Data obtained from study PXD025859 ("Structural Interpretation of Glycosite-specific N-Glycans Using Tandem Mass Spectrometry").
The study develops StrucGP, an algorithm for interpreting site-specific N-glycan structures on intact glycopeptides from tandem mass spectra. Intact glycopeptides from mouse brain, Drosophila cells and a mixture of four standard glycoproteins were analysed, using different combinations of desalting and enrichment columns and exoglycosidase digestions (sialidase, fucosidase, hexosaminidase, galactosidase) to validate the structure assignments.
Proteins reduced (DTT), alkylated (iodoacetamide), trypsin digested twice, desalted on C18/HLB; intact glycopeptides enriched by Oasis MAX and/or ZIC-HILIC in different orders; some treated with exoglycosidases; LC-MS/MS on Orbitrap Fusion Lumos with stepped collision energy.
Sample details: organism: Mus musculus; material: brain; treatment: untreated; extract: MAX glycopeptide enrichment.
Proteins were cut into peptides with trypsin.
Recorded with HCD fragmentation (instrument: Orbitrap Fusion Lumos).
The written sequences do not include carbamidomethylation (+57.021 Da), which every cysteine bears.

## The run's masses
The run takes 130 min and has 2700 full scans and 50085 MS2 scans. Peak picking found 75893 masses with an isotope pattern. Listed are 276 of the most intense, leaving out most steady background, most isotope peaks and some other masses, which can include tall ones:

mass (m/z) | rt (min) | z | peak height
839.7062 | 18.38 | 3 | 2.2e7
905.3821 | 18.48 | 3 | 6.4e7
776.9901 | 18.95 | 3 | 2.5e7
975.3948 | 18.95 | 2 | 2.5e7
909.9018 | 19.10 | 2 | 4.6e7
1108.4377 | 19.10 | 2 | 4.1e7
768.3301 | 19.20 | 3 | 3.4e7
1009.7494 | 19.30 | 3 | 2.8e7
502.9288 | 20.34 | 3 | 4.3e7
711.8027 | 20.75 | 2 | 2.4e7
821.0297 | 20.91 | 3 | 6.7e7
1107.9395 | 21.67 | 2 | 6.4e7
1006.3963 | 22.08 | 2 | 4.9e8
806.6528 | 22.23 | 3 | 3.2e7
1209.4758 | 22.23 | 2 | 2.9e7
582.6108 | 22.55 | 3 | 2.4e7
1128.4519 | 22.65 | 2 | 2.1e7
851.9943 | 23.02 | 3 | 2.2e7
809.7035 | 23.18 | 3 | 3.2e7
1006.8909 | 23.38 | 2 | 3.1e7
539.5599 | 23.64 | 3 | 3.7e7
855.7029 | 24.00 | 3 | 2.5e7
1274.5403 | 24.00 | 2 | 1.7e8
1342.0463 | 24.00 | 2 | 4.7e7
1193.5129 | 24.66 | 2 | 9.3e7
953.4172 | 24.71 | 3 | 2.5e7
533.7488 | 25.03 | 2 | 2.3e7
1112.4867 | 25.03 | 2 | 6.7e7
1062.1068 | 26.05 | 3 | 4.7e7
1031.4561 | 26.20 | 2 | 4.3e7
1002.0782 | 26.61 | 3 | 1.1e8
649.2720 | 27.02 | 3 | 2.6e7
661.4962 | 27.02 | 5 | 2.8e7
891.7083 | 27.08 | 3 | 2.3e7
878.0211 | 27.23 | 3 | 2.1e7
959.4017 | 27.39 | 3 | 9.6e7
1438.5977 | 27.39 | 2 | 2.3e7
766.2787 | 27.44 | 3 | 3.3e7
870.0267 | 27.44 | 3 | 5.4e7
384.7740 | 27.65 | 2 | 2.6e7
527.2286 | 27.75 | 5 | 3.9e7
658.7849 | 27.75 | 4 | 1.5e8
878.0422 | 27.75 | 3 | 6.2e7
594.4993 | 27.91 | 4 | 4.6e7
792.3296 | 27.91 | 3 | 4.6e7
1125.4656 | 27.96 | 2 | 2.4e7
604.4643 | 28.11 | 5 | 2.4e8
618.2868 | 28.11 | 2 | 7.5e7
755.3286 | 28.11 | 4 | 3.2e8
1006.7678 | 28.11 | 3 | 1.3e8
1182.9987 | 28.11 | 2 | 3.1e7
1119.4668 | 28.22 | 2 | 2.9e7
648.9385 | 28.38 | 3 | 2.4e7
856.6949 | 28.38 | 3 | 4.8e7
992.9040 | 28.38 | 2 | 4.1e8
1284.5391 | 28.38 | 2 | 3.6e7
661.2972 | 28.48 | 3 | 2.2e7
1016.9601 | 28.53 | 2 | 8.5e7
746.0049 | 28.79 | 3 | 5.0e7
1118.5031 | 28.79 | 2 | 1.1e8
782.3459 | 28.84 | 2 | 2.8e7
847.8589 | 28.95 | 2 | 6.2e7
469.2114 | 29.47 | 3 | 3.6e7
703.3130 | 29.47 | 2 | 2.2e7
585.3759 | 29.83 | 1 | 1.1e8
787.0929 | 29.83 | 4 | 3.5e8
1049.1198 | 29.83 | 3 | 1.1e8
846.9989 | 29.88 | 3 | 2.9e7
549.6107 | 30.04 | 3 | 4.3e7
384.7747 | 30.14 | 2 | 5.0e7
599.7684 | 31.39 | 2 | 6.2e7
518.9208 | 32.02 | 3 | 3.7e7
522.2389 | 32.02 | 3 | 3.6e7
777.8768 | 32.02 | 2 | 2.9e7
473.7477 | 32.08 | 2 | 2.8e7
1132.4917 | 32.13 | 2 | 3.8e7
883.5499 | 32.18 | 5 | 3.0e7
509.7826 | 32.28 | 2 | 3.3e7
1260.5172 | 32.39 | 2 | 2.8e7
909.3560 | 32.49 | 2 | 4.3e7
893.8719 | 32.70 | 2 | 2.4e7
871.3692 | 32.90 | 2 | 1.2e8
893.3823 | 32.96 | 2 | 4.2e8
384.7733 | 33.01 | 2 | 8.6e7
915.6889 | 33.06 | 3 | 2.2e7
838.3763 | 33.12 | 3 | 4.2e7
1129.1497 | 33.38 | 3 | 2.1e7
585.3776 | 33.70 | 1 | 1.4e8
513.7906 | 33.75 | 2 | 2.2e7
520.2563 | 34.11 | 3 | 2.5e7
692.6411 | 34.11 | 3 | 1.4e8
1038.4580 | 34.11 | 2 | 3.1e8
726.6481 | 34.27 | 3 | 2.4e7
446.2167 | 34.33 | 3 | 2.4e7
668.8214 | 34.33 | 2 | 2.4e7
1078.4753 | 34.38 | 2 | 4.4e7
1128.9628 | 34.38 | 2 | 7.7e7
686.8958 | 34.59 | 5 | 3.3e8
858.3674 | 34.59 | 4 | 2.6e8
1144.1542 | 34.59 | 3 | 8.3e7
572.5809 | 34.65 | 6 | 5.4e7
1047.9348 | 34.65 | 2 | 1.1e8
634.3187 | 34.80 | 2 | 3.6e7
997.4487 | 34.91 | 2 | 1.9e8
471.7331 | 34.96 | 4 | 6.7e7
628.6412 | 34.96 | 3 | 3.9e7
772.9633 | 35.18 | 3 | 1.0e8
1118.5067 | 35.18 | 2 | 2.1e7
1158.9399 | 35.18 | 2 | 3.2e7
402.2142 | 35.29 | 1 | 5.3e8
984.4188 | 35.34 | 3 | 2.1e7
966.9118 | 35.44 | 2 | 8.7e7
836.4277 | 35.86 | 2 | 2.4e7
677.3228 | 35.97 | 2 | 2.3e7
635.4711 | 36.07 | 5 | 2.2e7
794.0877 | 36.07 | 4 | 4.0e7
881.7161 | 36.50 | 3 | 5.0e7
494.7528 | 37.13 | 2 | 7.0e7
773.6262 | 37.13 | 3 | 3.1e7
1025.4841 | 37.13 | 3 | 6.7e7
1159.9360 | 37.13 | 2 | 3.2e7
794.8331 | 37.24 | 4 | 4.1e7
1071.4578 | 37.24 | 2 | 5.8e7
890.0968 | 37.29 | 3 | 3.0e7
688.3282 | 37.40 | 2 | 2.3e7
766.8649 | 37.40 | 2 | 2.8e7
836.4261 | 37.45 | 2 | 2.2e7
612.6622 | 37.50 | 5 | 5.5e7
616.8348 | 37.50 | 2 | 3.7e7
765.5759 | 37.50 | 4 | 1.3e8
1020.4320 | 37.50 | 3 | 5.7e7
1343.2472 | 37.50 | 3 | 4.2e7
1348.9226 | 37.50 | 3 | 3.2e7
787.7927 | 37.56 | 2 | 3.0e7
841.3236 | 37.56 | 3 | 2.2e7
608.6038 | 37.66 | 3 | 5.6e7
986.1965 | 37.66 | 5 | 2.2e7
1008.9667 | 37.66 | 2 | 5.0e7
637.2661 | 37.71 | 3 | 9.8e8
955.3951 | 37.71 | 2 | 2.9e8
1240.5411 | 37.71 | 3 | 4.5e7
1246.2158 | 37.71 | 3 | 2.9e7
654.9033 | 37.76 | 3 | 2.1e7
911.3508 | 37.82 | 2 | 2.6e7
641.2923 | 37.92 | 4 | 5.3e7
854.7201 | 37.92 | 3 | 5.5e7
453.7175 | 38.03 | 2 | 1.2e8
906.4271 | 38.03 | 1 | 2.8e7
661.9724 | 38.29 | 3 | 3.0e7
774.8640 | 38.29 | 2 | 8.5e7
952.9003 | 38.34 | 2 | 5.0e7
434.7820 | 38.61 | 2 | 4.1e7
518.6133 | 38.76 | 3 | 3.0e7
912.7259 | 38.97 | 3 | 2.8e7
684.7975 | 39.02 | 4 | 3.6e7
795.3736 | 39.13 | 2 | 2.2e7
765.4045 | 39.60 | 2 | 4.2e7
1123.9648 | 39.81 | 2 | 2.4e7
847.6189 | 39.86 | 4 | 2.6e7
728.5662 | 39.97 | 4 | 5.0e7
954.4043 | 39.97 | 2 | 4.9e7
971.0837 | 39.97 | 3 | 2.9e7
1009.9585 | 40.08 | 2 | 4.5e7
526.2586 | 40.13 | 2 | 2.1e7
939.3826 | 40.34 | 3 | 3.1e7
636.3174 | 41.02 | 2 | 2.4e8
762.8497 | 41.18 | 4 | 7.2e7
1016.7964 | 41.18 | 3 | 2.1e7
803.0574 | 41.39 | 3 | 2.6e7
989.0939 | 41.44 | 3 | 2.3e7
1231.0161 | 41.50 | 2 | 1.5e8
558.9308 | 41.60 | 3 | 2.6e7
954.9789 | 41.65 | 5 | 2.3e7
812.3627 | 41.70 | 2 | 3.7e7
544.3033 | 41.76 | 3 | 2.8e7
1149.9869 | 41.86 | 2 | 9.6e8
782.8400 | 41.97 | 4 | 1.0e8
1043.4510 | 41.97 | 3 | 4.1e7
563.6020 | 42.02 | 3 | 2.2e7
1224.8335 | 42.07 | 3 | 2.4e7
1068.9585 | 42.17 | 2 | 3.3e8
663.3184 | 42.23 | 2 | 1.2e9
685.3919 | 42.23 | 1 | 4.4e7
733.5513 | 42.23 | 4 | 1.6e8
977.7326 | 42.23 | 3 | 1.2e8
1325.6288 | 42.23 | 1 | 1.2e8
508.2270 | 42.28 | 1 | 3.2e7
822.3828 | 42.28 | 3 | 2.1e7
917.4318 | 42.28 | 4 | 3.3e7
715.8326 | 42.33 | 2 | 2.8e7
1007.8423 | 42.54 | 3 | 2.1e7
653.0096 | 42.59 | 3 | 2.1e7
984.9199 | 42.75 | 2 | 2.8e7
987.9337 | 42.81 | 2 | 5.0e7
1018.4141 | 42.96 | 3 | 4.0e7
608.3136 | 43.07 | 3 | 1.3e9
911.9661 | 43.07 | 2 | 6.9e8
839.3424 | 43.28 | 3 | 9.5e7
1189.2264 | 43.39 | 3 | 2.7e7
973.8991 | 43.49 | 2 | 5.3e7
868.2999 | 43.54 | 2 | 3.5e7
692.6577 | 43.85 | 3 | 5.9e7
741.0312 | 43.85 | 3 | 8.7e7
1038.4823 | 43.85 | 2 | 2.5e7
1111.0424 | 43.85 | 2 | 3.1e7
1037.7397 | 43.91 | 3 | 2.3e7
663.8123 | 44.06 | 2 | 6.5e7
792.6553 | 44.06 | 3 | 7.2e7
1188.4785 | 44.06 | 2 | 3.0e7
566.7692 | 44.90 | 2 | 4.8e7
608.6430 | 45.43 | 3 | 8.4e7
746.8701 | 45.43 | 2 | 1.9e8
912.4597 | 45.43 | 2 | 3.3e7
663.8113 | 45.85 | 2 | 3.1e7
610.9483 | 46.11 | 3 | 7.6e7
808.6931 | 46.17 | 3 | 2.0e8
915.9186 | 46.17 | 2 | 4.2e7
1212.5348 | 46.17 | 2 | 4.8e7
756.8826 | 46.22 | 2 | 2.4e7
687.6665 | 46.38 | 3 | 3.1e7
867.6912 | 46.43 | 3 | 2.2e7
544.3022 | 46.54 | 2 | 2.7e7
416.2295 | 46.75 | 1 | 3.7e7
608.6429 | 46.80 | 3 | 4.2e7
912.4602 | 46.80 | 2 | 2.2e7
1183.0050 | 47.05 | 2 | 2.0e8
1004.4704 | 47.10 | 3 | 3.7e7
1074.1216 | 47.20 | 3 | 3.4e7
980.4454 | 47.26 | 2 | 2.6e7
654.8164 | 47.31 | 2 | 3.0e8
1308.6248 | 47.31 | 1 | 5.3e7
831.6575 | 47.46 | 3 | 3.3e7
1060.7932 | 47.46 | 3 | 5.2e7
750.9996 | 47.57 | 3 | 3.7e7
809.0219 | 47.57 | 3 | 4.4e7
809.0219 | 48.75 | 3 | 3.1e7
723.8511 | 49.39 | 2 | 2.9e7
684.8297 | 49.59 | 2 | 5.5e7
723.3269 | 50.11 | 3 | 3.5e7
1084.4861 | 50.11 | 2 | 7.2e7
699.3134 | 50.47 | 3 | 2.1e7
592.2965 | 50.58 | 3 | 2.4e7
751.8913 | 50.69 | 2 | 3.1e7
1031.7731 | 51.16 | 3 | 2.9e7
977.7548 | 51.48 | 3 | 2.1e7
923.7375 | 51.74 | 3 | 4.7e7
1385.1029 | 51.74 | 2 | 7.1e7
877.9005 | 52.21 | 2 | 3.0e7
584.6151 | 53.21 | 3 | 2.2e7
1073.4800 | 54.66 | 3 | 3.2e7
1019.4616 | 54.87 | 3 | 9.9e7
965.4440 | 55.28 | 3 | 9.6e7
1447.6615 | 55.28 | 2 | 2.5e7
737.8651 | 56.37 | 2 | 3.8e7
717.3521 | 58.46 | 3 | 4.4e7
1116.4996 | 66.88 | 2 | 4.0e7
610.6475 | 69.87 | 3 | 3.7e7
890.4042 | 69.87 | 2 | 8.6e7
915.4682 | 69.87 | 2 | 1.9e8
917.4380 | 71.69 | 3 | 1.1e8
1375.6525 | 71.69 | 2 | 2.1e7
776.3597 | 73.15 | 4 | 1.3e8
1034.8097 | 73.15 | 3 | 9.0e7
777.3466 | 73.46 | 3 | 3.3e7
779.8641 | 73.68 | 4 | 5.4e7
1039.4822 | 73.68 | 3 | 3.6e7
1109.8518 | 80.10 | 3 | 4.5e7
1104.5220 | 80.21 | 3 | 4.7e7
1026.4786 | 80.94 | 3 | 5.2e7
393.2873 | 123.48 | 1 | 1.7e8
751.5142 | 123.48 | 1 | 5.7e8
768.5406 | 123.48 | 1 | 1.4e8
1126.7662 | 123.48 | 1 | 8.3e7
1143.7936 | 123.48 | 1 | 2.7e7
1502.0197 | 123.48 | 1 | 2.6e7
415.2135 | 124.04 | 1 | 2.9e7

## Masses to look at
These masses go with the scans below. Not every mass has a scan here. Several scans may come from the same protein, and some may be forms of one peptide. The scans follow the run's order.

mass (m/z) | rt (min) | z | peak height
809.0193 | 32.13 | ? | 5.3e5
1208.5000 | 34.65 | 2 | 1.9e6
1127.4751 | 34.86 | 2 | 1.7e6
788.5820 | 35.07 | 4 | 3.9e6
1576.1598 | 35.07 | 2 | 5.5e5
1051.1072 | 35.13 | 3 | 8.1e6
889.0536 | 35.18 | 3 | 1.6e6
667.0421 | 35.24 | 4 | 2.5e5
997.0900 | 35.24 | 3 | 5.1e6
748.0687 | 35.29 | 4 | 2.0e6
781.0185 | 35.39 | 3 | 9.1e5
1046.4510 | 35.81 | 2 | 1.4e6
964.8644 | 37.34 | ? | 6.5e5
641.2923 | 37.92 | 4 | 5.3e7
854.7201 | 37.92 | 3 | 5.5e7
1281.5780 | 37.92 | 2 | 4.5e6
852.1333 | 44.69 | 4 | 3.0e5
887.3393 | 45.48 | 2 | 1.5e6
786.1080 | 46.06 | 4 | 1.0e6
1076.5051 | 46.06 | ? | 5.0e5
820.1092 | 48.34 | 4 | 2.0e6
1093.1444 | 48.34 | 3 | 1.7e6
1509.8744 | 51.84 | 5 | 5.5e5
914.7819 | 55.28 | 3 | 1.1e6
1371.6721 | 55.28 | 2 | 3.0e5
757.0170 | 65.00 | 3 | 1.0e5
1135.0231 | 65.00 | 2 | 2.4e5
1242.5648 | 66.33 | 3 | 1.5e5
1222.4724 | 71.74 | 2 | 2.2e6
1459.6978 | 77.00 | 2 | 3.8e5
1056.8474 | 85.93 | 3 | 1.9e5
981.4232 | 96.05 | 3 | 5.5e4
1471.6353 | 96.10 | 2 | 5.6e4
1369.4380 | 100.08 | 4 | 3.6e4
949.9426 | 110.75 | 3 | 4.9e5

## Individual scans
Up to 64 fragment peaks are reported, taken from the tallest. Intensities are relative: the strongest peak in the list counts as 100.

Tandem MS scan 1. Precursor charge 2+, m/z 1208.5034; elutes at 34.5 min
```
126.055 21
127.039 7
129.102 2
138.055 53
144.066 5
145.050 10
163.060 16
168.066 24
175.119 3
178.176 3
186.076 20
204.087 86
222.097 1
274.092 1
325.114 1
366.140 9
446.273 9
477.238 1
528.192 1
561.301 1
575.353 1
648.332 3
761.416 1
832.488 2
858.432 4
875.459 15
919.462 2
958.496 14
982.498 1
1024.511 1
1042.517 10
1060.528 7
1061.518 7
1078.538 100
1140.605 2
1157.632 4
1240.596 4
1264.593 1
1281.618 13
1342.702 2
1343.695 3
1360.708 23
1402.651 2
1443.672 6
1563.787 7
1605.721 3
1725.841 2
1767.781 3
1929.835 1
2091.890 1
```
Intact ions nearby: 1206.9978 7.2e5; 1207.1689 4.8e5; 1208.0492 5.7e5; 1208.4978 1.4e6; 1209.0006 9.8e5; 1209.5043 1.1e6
Candidates: {"N(+1540.53)LSDSLAR": "90%"}
Labelled peaks: 138.055 = ox HexNAc fragment, 144.066 = ox HexNAc fragment, 168.066 = ox HexNAc-2H2O, 175.119 = y1, 186.076 = ox HexNAc-H2O, 204.087 = ox HexNAc, 366.140 = ox HexHexNAc, 446.273 = y4, 528.192 = ox Hex2HexNAc, 561.301 = y5, 648.332 = y6, 761.416 = y7, 875.459 = Y0, 1078.538 = Y1, 1281.618 = Y2, 1443.672 = Y3, 1605.721 = Y4, 1767.781 = Y5

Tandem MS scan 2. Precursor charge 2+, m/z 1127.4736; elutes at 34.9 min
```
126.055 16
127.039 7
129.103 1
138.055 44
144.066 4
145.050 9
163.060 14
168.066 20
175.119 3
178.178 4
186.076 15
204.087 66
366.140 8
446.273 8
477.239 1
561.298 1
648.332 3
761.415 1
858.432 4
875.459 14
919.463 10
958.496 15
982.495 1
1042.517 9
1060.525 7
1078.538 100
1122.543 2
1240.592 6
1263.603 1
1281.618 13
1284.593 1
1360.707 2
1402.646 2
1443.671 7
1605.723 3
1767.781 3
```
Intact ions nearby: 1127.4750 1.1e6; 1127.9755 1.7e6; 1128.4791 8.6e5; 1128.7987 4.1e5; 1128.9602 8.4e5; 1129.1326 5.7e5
Candidates: {"N(+1378.48)LSDSLAR": "90%"}
Labelled peaks: 138.055 = ox HexNAc fragment, 144.066 = ox HexNAc fragment, 168.066 = ox HexNAc-2H2O, 175.119 = y1, 186.076 = ox HexNAc-H2O, 204.087 = ox HexNAc, 366.140 = ox HexHexNAc, 446.273 = y4, 561.298 = y5, 648.332 = y6, 761.415 = y7, 875.459 = Y0, 1078.538 = Y1, 1281.618 = Y2, 1443.671 = Y3, 1605.723 = Y4, 1767.781 = Y5

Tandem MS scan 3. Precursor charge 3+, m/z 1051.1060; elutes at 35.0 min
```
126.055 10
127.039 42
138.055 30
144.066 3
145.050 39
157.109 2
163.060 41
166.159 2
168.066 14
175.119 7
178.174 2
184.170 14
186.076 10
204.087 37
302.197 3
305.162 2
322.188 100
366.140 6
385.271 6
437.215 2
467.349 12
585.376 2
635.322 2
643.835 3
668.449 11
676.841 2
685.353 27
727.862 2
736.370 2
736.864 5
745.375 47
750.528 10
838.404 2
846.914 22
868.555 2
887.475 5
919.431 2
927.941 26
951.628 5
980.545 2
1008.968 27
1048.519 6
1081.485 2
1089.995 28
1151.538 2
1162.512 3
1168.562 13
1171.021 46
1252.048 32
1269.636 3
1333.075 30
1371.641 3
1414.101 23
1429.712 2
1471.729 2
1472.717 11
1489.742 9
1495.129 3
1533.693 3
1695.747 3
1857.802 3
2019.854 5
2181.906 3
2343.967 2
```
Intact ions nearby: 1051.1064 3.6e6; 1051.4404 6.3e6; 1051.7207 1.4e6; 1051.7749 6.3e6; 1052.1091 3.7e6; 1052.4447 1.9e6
Candidates: {"RN(+1864.63)ESHLIDFR": "90%"}
Labelled peaks: 138.055 = ox HexNAc fragment, 144.066 = ox HexNAc fragment, 157.109 = y1-H2O, 168.066 = ox HexNAc-2H2O, 175.119 = y1, 186.076 = ox HexNAc-H2O, 204.087 = ox HexNAc, 305.162 = y2-NH3, 322.188 = y2, 366.140 = ox HexHexNAc, 437.215 = y3, 643.835 = Y0^2+, 745.375 = Y1^2+, 846.914 = Y2^2+, 887.475 = y7, 927.941 = Y3^2+, 1008.968 = Y4^2+, 1089.995 = Y5^2+, 1489.742 = Y1

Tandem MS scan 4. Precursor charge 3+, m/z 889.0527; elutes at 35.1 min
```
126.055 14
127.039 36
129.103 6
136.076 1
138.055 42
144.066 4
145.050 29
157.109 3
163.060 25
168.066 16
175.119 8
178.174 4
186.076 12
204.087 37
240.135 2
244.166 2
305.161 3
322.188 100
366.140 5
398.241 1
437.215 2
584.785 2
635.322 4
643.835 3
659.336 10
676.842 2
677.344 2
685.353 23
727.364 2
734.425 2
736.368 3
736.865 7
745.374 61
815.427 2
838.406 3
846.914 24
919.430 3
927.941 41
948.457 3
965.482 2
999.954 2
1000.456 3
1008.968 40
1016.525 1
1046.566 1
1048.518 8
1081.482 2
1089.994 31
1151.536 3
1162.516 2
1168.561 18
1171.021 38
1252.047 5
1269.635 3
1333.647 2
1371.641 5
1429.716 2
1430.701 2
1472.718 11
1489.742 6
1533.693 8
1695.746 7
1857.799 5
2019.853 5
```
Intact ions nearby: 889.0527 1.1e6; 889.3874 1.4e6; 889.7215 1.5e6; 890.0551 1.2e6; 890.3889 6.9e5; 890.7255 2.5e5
Candidates: {"RN(+1378.48)ESHLIDFR": "90%"}
Labelled peaks: 138.055 = ox HexNAc fragment, 144.066 = ox HexNAc fragment, 157.109 = y1-H2O, 168.066 = ox HexNAc-2H2O, 175.119 = y1, 186.076 = ox HexNAc-H2O, 204.087 = ox HexNAc, 305.161 = y2-NH3, 322.188 = y2, 366.140 = ox HexHexNAc, 437.215 = y3, 643.835 = Y0^2+, 745.374 = Y1^2+, 846.914 = Y2^2+, 927.941 = Y3^2+, 948.457 = b8-NH3, 965.482 = b8, 1008.968 = Y4^2+, 1016.525 = y8, 1089.994 = Y5^2+, 1489.742 = Y1

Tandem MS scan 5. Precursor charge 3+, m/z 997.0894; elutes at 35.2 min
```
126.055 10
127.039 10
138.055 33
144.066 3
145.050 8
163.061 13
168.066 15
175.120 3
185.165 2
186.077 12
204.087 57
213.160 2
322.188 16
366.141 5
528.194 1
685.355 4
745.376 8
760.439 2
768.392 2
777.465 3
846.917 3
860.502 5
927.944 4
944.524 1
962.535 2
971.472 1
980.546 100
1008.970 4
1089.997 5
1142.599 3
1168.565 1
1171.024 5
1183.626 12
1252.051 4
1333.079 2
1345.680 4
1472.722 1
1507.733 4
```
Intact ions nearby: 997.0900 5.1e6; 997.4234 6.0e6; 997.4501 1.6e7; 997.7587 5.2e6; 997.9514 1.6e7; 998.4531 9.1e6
Candidates: {"RN(+1702.58)ESHLIDFR": "90%"}
Labelled peaks: 138.055 = ox HexNAc fragment, 144.066 = ox HexNAc fragment, 168.066 = ox HexNAc-2H2O, 175.120 = y1, 186.077 = ox HexNAc-H2O, 204.087 = ox HexNAc, 322.188 = y2, 366.141 = ox HexHexNAc, 528.194 = ox Hex2HexNAc, 745.376 = Y1^2+, 846.917 = Y2^2+, 927.944 = Y3^2+, 1008.970 = Y4^2+, 1089.997 = Y5^2+

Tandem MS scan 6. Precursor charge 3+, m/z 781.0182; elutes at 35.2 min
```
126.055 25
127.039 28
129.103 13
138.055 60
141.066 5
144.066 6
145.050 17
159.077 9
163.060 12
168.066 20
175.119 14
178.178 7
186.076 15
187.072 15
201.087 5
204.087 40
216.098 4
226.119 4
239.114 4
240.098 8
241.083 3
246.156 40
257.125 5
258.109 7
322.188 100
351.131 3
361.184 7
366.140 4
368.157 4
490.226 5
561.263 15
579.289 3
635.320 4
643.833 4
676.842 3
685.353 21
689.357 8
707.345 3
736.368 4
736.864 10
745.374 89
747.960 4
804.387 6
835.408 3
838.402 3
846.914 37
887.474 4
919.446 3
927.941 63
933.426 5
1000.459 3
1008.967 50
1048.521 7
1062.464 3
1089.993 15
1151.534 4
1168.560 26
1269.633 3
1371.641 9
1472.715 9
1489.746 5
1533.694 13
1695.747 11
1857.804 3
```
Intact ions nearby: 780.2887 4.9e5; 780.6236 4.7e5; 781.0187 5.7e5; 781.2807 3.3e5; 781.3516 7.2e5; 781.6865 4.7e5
Candidates: {"RN(+1054.37)ESHLIDFR": "90%"}
Labelled peaks: 138.055 = ox HexNAc fragment, 144.066 = ox HexNAc fragment, 168.066 = ox HexNAc-2H2O, 175.119 = y1, 186.076 = ox HexNAc-H2O, 204.087 = ox HexNAc, 322.188 = y2, 366.140 = ox HexHexNAc, 643.833 = Y0^2+, 745.374 = Y1^2+, 846.914 = Y2^2+, 887.474 = y7, 927.941 = Y3^2+, 1008.967 = Y4^2+, 1089.993 = Y5^2+, 1489.746 = Y1

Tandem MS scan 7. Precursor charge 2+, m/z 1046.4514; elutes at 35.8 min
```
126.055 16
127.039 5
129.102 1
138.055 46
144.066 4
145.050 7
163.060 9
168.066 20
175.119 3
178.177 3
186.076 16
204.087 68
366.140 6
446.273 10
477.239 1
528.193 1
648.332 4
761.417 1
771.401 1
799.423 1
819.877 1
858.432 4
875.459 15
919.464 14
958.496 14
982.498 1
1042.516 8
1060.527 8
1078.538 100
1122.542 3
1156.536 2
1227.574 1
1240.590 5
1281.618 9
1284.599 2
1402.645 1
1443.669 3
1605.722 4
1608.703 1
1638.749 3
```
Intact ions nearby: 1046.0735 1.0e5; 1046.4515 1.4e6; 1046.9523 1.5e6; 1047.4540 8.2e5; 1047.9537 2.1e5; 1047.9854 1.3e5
Candidates: {"N(+1216.42)LSDSLAR": "90%"}
Labelled peaks: 138.055 = ox HexNAc fragment, 144.066 = ox HexNAc fragment, 168.066 = ox HexNAc-2H2O, 175.119 = y1, 186.076 = ox HexNAc-H2O, 204.087 = ox HexNAc, 366.140 = ox HexHexNAc, 446.273 = y4, 528.193 = ox Hex2HexNAc, 648.332 = y6, 761.417 = y7, 875.459 = Y0, 1078.538 = Y1, 1281.618 = Y2, 1443.669 = Y3, 1605.722 = Y4

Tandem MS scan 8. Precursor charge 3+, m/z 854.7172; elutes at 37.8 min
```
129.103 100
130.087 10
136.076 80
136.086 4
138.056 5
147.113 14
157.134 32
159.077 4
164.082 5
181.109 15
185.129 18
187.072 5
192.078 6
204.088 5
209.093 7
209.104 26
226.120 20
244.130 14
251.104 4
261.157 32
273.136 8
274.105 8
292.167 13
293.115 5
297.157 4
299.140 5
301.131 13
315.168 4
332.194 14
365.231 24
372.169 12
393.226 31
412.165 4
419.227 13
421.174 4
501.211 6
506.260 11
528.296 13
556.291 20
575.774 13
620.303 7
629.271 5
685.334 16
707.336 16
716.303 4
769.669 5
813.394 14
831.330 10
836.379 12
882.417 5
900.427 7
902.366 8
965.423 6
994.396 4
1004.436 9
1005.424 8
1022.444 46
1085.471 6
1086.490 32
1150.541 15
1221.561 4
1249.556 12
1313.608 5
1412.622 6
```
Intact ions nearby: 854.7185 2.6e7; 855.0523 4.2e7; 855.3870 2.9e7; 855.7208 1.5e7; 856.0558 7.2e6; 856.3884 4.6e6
Candidates: {"AIAHYEQSADYYKGEESNSSANK": "90%"}
Labelled peaks: 129.103 = y1-H2O, 130.087 = y1-NH3, 136.076 = imm(Y), 147.113 = y1, 157.134 = a2, 159.077 = SA internal, 181.109 = AH-CO internal, 185.129 = b2, 187.072 = AD internal, 209.104 = AH internal, 244.130 = y2-NH3, 261.157 = y2, 273.136 = HY-CO internal, 274.105 = SAD internal, 292.167 = YK internal, 293.115 = YE internal, 301.131 = HY internal, 315.168 = y3-NH3, 332.194 = y3, 365.231 = a4, 372.169 = AHY internal, 393.226 = b4, 419.227 = y4, 421.174 = YEQ internal, 501.211 = AHYE internal, 506.260 = y5, 528.296 = a5, 556.291 = b5, 575.774 = y11^2+, 620.303 = y6, 685.334 = b6, 707.336 = y7, 769.669 = y20^3+, 813.394 = b7, 836.379 = y8, 882.417 = b8-H2O, 900.427 = b8, 965.423 = y9, 1004.436 = y10-H2O, 1005.424 = y10-NH3, 1022.444 = y10, 1085.471 = y19^2+, 1086.490 = b10, 1150.541 = y11, 1221.561 = a11, 1249.556 = b11, 1313.608 = y12, 1412.622 = b12

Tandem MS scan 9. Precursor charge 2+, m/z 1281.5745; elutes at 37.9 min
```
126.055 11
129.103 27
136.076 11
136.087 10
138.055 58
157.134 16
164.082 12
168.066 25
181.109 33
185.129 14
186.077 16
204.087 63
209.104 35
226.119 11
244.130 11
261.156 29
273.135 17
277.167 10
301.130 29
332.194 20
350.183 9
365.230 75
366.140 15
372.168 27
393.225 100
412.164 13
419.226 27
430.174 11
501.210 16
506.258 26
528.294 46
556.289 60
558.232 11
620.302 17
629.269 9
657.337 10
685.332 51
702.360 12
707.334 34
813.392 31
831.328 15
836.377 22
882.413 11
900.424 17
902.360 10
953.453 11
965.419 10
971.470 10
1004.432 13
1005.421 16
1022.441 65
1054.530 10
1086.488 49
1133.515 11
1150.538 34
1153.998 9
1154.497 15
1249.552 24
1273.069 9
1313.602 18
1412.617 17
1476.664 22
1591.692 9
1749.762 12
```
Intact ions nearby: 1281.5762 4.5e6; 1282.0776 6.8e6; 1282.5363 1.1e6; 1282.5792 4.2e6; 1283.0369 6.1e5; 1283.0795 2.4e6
The same neutral mass as scan 8, at another charge and at about the same time. Recurring here: that scan's y5, y6, y7, y8, y9, y10, y11 and y12.
Candidates: {"AIAHYEQSADYYKGEESNSSANK": "99%"}
Labelled peaks: 129.103 = y1-H2O, 136.076 = imm(Y), 157.134 = a2, 181.109 = AH-CO internal, 185.129 = b2, 209.104 = AH internal, 244.130 = y2-NH3, 261.156 = y2, 273.135 = HY-CO internal, 301.130 = HY internal, 332.194 = y3, 365.230 = a4, 372.168 = AHY internal, 393.225 = b4, 412.164 = HYE-H2O internal, 419.226 = y4, 430.174 = HYE internal, 501.210 = AHYE internal, 506.258 = y5, 528.294 = a5, 556.289 = b5, 558.232 = HYEQ internal, 620.302 = y6, 657.337 = a6, 685.332 = b6, 707.334 = y7, 813.392 = b7, 836.377 = y8, 882.413 = b8-H2O, 900.424 = b8, 953.453 = b9-H2O, 965.419 = y9, 971.470 = b9, 1004.432 = y10-H2O, 1005.421 = y10-NH3, 1022.441 = y10, 1086.488 = b10, 1133.515 = y11-NH3, 1150.538 = y11, 1153.998 = y20^2+, 1154.497 = y20^2+ iso1, 1249.552 = b11, 1273.069 = precursor-NH3^2+, 1313.602 = y12, 1412.617 = b12, 1476.664 = y13, 1591.692 = y14, 1749.762 = y16

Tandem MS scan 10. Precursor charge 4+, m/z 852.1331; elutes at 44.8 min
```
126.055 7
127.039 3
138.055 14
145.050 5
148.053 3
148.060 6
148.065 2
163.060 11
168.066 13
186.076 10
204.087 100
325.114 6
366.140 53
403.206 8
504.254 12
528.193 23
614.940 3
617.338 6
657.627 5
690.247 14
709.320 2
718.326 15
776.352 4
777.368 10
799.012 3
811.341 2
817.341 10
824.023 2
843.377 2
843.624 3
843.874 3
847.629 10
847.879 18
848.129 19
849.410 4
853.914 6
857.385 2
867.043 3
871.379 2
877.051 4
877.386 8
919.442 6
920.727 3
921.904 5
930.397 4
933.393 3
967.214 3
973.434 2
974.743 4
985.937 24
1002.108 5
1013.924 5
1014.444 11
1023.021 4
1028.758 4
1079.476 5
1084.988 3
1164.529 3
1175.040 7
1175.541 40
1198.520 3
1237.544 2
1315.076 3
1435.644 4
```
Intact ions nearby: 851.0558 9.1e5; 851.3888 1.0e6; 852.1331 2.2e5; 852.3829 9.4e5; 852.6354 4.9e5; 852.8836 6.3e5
Candidates: {"KAADAHVDAHYYEQNEQPTGTCAACITGGNR": "90%"}
Labelled peaks: 403.206 = y4, 504.254 = y5, 614.940 = b16^3+, 617.338 = y6, 657.627 = b17^3+, 709.320 = y14-H2O^2+, 718.326 = y14^2+, 776.352 = b21^3+, 777.368 = y7, 847.629 = precursor-H2O^4+, 847.879 = precursor-NH3^4+, 848.129 = precursor-NH3^4+ iso1, 857.385 = b15^2+, 877.051 = b24^3+, 877.386 = b24^3+ iso1, 919.442 = y9, 921.904 = b16^2+, 930.397 = b25^3+, 985.937 = b17^2+, 1079.476 = y10, 1084.988 = b19^2+, 1237.544 = y12, 1315.076 = b24^2+, 1435.644 = y14

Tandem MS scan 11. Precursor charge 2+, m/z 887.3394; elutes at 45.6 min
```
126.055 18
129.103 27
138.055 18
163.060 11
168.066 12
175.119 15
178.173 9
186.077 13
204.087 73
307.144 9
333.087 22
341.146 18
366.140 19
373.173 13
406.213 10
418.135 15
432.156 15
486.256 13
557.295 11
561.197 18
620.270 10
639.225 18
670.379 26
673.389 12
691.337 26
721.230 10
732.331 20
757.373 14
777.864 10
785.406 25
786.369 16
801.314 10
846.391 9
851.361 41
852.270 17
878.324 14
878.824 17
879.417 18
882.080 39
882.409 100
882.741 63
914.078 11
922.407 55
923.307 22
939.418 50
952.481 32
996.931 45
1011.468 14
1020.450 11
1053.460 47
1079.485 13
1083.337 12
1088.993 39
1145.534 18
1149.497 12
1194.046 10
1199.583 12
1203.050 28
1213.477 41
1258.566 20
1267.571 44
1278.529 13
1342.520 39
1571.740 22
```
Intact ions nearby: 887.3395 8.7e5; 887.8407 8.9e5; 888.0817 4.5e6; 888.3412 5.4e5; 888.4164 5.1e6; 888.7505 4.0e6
Candidates: {"GDCVECMACSDNTVR": "99%"}
Labelled peaks: 175.119 = y1, 333.087 = b3, 432.156 = b4, 561.197 = b5, 691.337 = y6, 721.230 = b6, 801.314 = y13^2+, 852.270 = b7, 878.824 = precursor-NH3^2+, 922.407 = y8, 923.307 = b8, 1083.337 = b9, 1213.477 = y10, 1342.520 = y11

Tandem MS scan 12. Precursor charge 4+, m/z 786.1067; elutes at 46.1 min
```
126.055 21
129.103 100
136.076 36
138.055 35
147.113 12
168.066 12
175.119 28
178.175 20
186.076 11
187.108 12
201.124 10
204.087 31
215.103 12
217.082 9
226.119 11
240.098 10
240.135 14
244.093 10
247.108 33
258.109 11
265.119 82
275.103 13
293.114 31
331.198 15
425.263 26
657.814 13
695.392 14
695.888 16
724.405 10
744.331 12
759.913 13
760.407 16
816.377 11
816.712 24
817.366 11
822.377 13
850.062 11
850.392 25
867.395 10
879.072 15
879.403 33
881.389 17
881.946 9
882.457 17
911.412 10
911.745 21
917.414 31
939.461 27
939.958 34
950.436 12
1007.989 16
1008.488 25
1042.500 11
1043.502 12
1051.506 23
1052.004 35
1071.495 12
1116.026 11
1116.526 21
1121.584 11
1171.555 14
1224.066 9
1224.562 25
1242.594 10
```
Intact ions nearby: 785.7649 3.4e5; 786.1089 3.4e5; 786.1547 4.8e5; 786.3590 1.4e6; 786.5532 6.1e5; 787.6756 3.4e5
Candidates: {"EYVNSTSEESHDEDEIRPVQQ(+0.98)QDLHR": "30%", "EYVNSTSEESHDEDEIRPVQ(+0.98)QQDLHR": "30%", "EYVNSTSEESHDEDEIRPVQQQ(+0.98)DLHR": "30%", "EYVN(+0.98)STSEESHDEDEIRPVQQQDLHR": "5%"}
Labelled peaks (best match): 136.076 = imm(Y), 175.119 = y1, 217.082 = SE internal, 244.093 = QD internal, 258.109 = QQ(+0.98) internal, 265.119 = a2, 275.103 = b2-H2O, 293.114 = b2, 425.263 = y3, 695.888 = y11^2+, 760.407 = y12^2+, 816.712 = y20^3+, 850.392 = y21^3+, 879.403 = y22^3+, 917.414 = y23^3+, 939.958 = y15^2+, 950.436 = y24^3+, 1008.488 = y16^2+, 1043.502 = y17-NH3^2+, 1052.004 = y17^2+, 1116.526 = y18^2+, 1121.584 = y9, 1224.562 = y20^2+

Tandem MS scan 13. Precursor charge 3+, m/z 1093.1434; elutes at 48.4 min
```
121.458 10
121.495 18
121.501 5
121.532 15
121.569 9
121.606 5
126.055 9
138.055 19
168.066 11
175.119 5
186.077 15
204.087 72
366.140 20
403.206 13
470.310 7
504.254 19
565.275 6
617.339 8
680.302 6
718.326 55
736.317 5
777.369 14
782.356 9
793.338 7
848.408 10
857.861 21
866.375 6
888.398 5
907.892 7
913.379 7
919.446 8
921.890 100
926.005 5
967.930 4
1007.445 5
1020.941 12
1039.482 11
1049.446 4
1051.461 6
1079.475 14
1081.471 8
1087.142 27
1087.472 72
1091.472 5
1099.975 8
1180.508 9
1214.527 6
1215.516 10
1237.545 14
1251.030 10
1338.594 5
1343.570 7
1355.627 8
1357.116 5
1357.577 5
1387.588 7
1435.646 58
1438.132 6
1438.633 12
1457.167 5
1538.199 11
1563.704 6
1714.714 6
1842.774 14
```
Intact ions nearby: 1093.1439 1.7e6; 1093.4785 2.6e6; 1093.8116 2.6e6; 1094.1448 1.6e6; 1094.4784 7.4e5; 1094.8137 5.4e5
Compared with scan 10, this peptide measures about 128.09 Da lighter. The peaks in common include that scan's y5, y6, y7, y9, y10, y12, y14 and y14^2+. Shifted by that mass, divided by the ion's charge: scan 10's b15^2+ to 793.338 (b14^2+ here), b16^2+ to 857.861 (b15^2+ here), b17^2+ to 921.890 (b16^2+ here), b19^2+ to 1020.941 (b18^2+ here), b24^2+ to 1251.030 (b23^2+ here).
Candidates: {"AADAHVDAHYYEQNEQPTGTCAACITGGNR": "99%"}
Labelled peaks: 175.119 = y1, 403.206 = y4, 504.254 = y5, 565.275 = b6, 617.339 = y6, 680.302 = b7, 718.326 = y14^2+, 736.317 = b13^2+, 777.369 = y7, 782.356 = y15^2+, 793.338 = b14^2+, 848.408 = y8, 857.861 = b15^2+, 888.398 = b9, 913.379 = b16-NH3^2+, 919.446 = y9, 921.890 = b16^2+, 967.930 = y18^2+, 1007.445 = y27^3+, 1020.941 = b18^2+, 1049.446 = b19^2+, 1051.461 = b10, 1079.475 = y10, 1087.142 = precursor-H2O^3+, 1087.472 = precursor-NH3^3+, 1091.472 = b20-NH3^2+, 1099.975 = b20^2+, 1214.527 = b11, 1215.516 = b22^2+, 1237.545 = y12, 1251.030 = b23^2+, 1338.594 = y13, 1343.570 = b12, 1387.588 = b25^2+, 1435.646 = y14, 1563.704 = y15, 1714.714 = b15, 1842.774 = b16

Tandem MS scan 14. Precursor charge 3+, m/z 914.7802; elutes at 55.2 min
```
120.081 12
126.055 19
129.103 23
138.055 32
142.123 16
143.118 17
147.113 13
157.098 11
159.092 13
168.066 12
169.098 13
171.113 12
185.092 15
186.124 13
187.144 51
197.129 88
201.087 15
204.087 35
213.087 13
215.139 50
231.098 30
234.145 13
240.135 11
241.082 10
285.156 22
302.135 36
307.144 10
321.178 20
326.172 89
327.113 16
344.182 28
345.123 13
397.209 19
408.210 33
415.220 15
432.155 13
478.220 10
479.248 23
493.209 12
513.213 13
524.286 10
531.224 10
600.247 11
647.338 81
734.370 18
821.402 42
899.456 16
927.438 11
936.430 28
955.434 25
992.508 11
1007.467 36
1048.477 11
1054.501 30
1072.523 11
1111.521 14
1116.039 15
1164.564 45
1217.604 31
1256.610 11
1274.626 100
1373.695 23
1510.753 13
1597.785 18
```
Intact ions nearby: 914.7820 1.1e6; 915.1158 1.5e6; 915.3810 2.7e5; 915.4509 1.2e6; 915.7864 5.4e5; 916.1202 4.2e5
Candidates: {"LTEAPSCSVSISHVGPIADSSPAASSSK": "99%"}
Labelled peaks: 129.103 = y1-H2O, 147.113 = y1, 157.098 = VG internal, 169.098 = AP internal, 185.092 = PS internal, 187.144 = a2, 197.129 = b2-H2O, 201.087 = EA internal, 213.087 = TE-H2O internal, 215.139 = b2, 231.098 = TE internal, 234.145 = y2, 240.135 = PAA internal, 302.135 = TEA internal, 321.178 = y3, 326.172 = b3-H2O, 327.113 = PSC-H2O internal, 344.182 = b3, 345.123 = PSC internal, 397.209 = b4-H2O, 408.210 = y4, 415.220 = b4, 432.155 = PSCS internal, 479.248 = y5, 531.224 = PSCSV internal, 647.338 = y7, 734.370 = y8, 821.402 = y9, 899.456 = y19^2+, 936.430 = y10, 992.508 = y21^2+, 1007.467 = y11, 1072.523 = y22^2+, 1116.039 = y23^2+, 1164.564 = y24^2+, 1217.604 = y13, 1256.610 = y14-H2O, 1274.626 = y14, 1373.695 = y15, 1510.753 = y16, 1597.785 = y17

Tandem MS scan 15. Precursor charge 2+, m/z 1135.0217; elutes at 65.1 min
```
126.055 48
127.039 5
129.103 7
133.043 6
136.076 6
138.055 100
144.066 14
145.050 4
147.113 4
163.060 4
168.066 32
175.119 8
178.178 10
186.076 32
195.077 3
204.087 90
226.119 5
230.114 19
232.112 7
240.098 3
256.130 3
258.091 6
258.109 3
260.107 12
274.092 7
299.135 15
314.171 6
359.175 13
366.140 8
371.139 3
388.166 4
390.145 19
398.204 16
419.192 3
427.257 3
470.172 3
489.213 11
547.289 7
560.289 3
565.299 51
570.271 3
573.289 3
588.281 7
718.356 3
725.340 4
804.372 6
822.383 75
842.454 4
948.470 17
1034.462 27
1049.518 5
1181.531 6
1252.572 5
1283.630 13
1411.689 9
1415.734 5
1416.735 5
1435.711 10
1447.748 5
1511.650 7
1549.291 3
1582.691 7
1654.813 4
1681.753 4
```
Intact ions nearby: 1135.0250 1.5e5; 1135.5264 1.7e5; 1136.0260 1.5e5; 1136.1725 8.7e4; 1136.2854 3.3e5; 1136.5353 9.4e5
Candidates: {"TQCVVVAGSDAFPDPCPGTYK": "99%"}
Labelled peaks: 129.103 = y1-H2O, 133.043 = imm(C(cam)), 136.076 = imm(Y), 147.113 = y1, 230.114 = b2, 256.130 = PGT internal, 359.175 = CVV internal, 388.166 = QCV internal, 390.145 = b3, 419.192 = PGTY internal, 470.172 = PDPC internal, 489.213 = b4, 547.289 = y5-H2O, 560.289 = a5, 565.299 = y5, 570.271 = b5-H2O, 588.281 = b5, 804.372 = y7-H2O, 822.383 = y7, 1034.462 = y9, 1181.531 = y10, 1252.572 = y11, 1511.650 = y14, 1582.691 = y15, 1681.753 = y16

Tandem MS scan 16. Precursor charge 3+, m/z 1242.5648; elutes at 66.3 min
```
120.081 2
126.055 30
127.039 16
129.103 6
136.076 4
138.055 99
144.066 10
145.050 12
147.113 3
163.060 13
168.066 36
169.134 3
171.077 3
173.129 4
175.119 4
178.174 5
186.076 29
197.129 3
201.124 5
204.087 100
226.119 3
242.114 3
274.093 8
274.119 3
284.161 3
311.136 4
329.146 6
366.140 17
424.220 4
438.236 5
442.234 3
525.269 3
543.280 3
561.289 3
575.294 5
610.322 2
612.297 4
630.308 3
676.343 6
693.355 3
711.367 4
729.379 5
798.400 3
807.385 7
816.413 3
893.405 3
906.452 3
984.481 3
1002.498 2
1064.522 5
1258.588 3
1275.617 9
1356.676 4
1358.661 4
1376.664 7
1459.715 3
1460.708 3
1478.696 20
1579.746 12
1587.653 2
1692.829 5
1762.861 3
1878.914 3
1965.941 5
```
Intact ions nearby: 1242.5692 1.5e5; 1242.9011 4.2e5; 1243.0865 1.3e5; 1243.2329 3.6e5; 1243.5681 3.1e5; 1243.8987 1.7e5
Candidates: unknown

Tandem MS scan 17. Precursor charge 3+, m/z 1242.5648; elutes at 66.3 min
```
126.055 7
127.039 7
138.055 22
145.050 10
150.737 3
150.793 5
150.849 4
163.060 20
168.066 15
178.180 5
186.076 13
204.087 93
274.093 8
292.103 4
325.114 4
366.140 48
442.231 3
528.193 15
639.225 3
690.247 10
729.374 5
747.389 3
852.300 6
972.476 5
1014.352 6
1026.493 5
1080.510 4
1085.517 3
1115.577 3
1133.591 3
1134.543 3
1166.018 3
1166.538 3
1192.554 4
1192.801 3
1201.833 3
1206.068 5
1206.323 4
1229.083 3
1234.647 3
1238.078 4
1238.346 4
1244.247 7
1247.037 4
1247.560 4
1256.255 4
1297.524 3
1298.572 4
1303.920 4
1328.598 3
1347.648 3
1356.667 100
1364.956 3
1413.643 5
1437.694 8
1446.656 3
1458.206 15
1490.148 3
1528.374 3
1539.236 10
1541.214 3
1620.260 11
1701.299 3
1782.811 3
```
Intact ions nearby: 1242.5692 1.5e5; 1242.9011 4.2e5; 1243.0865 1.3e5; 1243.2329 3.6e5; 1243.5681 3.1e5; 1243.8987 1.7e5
Candidates: unknown

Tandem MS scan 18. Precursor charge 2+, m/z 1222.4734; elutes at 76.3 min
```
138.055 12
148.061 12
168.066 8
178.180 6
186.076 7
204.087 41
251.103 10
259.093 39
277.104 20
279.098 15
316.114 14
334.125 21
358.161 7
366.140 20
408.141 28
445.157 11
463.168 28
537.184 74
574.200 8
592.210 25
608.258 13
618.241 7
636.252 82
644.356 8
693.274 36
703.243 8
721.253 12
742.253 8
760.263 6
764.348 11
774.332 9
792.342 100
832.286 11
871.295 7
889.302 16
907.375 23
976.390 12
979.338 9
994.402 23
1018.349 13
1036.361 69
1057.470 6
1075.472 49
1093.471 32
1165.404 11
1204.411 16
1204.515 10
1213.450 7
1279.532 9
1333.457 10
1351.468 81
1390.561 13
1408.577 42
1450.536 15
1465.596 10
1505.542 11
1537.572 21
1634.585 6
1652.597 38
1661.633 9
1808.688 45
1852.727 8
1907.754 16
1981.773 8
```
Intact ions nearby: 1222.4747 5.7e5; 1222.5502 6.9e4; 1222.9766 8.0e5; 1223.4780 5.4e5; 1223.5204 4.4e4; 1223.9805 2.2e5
Candidates: no reliable match

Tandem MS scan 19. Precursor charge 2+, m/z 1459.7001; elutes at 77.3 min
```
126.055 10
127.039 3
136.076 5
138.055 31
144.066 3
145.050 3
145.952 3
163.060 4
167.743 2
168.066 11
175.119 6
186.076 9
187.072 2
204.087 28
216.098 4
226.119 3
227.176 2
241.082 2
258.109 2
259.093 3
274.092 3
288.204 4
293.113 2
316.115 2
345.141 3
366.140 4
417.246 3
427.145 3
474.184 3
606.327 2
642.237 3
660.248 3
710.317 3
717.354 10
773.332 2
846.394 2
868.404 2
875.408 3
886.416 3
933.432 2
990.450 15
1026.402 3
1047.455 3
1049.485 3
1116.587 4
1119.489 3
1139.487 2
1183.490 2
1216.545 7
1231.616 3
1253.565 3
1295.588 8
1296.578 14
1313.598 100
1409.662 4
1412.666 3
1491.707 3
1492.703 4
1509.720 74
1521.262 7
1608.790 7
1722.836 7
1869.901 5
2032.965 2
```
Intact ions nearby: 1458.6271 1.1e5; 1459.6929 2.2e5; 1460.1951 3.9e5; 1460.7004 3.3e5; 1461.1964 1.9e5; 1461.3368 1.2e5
Candidates: {"LLSQEEGEYFNVPVPPEGSEGNEELR": "99%"}
Labelled peaks: 136.076 = imm(Y), 175.119 = y1, 187.072 = EG internal, 216.098 = SQ internal, 227.176 = b2, 241.082 = EE-H2O internal, 258.109 = QE internal, 259.093 = EE internal, 288.204 = y2, 293.113 = EY internal, 316.115 = EEG internal, 345.141 = SQE internal, 417.246 = y3, 474.184 = SQEE internal, 717.354 = y6, 846.394 = y7, 868.404 = b8-H2O, 886.416 = b8, 933.432 = y8, 990.450 = y9, 1049.485 = b9, 1119.489 = y10, 1216.545 = y11, 1295.588 = y12-H2O, 1296.578 = y12-NH3, 1313.598 = y12, 1409.662 = b12, 1412.666 = y13, 1491.707 = y14-H2O, 1492.703 = y14-NH3, 1509.720 = y14, 1608.790 = y15, 1722.836 = y16, 1869.901 = y17, 2032.965 = y18

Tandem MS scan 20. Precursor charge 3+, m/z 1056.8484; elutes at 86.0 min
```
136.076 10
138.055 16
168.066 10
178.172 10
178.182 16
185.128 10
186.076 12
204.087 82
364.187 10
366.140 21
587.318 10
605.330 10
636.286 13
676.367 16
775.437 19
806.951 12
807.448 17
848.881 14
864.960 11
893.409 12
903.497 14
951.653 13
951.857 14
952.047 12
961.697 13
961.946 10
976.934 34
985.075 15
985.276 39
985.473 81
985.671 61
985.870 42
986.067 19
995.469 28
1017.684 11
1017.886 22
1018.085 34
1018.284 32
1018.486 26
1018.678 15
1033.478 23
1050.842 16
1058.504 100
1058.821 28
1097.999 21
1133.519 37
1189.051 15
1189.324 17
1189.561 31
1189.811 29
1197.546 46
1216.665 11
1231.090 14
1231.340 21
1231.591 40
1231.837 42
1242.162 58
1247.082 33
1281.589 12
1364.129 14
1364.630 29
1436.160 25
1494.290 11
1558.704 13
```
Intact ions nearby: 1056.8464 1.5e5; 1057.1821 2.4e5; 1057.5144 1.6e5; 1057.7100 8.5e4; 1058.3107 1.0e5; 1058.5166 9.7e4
Candidates: {"ALLGSYAVQAELGDYDAEEHVGNYVSELR": "90%"}
Labelled peaks: 136.076 = imm(Y), 185.128 = b2, 587.318 = b6-H2O, 605.330 = b6, 676.367 = b7, 775.437 = b8, 903.497 = b9, 976.934 = y17^2+, 995.469 = y27^3+, 1033.478 = y18^2+, 1050.842 = precursor-H2O^3+, 1097.999 = y19^2+, 1133.519 = y20^2+, 1197.546 = y21^2+, 1216.665 = b12, 1247.082 = y22^2+, 1364.129 = y24^2+, 1364.630 = y24^2+ iso1, 1436.160 = y26^2+

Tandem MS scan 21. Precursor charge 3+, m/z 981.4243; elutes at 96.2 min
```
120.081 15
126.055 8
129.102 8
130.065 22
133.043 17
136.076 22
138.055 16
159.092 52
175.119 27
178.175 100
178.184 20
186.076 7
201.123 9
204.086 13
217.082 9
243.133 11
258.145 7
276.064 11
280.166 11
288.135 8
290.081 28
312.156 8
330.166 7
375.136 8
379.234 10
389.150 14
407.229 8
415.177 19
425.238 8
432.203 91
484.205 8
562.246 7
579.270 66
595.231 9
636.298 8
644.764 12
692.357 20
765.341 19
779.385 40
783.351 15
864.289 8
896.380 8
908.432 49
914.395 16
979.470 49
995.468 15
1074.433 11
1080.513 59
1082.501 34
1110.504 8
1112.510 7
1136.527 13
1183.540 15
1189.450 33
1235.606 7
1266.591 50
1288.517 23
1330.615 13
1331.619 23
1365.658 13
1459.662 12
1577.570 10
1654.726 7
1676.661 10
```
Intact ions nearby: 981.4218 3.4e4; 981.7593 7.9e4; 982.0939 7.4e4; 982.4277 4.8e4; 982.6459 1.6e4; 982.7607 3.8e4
Candidates: {"EPVVNDEMCDVCEVWTAESLFPCR": "99%"}
Labelled peaks: 120.081 = imm(F), 133.043 = imm(C(cam)), 159.092 = imm(W), 175.119 = y1, 201.123 = SL internal, 217.082 = ES internal, 276.064 = CD internal, 288.135 = WT internal, 290.081 = CE internal, 312.156 = ESL-H2O internal, 330.166 = ESL internal, 375.136 = CDV internal, 389.150 = VCE internal, 407.229 = b4-H2O, 415.177 = y3-NH3, 425.238 = b4, 432.203 = y3, 562.246 = y4-NH3, 579.270 = y4, 636.298 = b6-H2O, 692.357 = y5, 765.341 = b7-H2O, 779.385 = y6, 783.351 = b7, 896.380 = b8-H2O, 908.432 = y7, 914.395 = b8, 979.470 = y8, 1074.433 = b9, 1080.513 = y9, 1189.450 = b10, 1266.591 = y10, 1288.517 = b11, 1365.658 = y11, 1654.726 = y13, 1676.661 = b14

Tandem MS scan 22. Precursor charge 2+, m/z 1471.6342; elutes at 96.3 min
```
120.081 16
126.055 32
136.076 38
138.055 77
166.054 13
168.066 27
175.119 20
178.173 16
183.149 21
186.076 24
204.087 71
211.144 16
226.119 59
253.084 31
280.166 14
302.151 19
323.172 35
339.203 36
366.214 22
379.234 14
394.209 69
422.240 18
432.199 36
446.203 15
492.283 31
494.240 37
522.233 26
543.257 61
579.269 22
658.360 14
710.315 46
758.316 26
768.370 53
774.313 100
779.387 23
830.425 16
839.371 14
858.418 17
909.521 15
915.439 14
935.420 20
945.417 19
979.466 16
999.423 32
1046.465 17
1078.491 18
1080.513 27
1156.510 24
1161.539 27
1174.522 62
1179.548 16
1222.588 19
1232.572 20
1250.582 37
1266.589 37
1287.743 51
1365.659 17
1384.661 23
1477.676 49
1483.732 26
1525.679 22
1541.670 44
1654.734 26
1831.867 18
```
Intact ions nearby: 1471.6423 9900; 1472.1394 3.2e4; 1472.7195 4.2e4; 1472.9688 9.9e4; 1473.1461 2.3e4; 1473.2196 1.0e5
Same neutral mass as scan 21, at another charge and at about the same time. The peaks in common include that scan's y3, y4, y6, y8, y9, y10, y11 and y13.
Candidates: {"EPVVNDEMCDVCEVWTAESLFPCR": "90%"}
Labelled peaks: 120.081 = imm(F), 175.119 = y1, 432.199 = y3, 579.269 = y4, 779.387 = y6, 979.466 = y8, 1080.513 = y9, 1266.589 = y10, 1365.659 = y11, 1477.676 = y12-NH3, 1654.734 = y13

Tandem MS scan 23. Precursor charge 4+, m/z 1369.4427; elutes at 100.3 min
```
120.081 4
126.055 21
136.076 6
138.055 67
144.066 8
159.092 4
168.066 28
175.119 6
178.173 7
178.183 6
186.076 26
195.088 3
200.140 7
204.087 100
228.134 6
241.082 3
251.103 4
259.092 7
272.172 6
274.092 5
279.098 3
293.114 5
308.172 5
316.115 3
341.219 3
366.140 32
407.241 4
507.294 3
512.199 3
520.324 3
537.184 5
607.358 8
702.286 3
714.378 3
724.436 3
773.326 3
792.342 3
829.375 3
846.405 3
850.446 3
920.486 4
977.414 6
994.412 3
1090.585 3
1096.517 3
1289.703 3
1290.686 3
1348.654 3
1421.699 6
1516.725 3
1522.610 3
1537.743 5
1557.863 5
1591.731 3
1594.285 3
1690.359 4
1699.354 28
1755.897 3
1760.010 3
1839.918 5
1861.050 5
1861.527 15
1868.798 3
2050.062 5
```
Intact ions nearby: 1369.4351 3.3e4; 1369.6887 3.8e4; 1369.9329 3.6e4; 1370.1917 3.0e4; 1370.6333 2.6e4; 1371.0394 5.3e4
Candidates: no peptide assigned

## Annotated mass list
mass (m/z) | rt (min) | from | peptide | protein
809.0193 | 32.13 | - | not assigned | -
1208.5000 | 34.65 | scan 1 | N(+1540.53)LSDSLAR | Ggt7
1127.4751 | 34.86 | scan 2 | N(+1378.48)LSDSLAR | Ggt7
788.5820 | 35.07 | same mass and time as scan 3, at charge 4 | RN(+1864.63)ESHLIDFR | Ggt7
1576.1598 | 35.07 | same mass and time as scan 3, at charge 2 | RN(+1864.63)ESHLIDFR | Ggt7
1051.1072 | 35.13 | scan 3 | RN(+1864.63)ESHLIDFR | Ggt7
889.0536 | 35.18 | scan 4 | RN(+1378.48)ESHLIDFR | Ggt7
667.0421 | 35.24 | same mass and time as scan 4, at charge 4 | RN(+1378.48)ESHLIDFR | Ggt7
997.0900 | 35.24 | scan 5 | RN(+1702.58)ESHLIDFR | Ggt7
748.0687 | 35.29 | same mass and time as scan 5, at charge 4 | RN(+1702.58)ESHLIDFR | Ggt7
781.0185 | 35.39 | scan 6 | RN(+1054.37)ESHLIDFR | Ggt7
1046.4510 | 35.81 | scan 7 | N(+1216.42)LSDSLAR | Ggt7
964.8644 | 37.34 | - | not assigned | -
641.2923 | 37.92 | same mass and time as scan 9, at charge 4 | AIAHYEQSADYYKGEESNSSANK | Napb (or a close relative)
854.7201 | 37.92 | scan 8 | AIAHYEQSADYYKGEESNSSANK | Napb (or a close relative)
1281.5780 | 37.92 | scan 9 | AIAHYEQSADYYKGEESNSSANK | Napb (or a close relative)
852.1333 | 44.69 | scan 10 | KAADAHVDAHYYEQNEQPTGTCAACITGGNR | Adk
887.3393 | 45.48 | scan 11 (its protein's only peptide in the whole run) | GDCVECMACSDNTVR | Mpi (rests on one peptide)
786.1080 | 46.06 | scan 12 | EYVNSTSEESHDEDEIRPVQQ(+0.98)QDLHR (site uncertain) | Atad1
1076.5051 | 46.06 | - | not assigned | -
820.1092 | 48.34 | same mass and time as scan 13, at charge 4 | AADAHVDAHYYEQNEQPTGTCAACITGGNR | Adk
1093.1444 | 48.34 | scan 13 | AADAHVDAHYYEQNEQPTGTCAACITGGNR | Adk
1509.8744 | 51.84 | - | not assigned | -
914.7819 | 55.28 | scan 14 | LTEAPSCSVSISHVGPIADSSPAASSSK | Phf24
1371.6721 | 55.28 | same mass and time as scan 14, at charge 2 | LTEAPSCSVSISHVGPIADSSPAASSSK | Phf24
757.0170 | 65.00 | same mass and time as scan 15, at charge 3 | TQCVVVAGSDAFPDPCPGTYK | Adgrl1
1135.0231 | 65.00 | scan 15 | TQCVVVAGSDAFPDPCPGTYK | Adgrl1
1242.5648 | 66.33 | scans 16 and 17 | not assigned | -
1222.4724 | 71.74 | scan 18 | not assigned | -
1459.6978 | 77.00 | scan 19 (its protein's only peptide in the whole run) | LLSQEEGEYFNVPVPPEGSEGNEELR | Prkcb (rests on one peptide)
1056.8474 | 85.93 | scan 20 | ALLGSYAVQAELGDYDAEEHVGNYVSELR | Epb41l1
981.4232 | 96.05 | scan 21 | EPVVNDEMCDVCEVWTAESLFPCR | Phf24
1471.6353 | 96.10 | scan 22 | EPVVNDEMCDVCEVWTAESLFPCR | Phf24
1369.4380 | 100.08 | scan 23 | not assigned | -
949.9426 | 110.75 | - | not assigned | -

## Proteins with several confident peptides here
- Scans 1, 2, 3, 4, 5, 6 and 7: 2 peptides of Glutathione hydrolase 7 (Ggt7, Q99JP7). These scans cover residues 197-206 and 586-593 of its 662 residues.
- Scans 10 and 13: 2 peptides of Adenosine kinase (Adk, P55264). These scans cover residues 118-148 of its 361 residues.
- Scans 14, 21 and 22: 2 peptides of PHD finger protein 24 (Phf24, Q80TL4). These scans cover residues 125-148 and 328-355 of its 400 residues.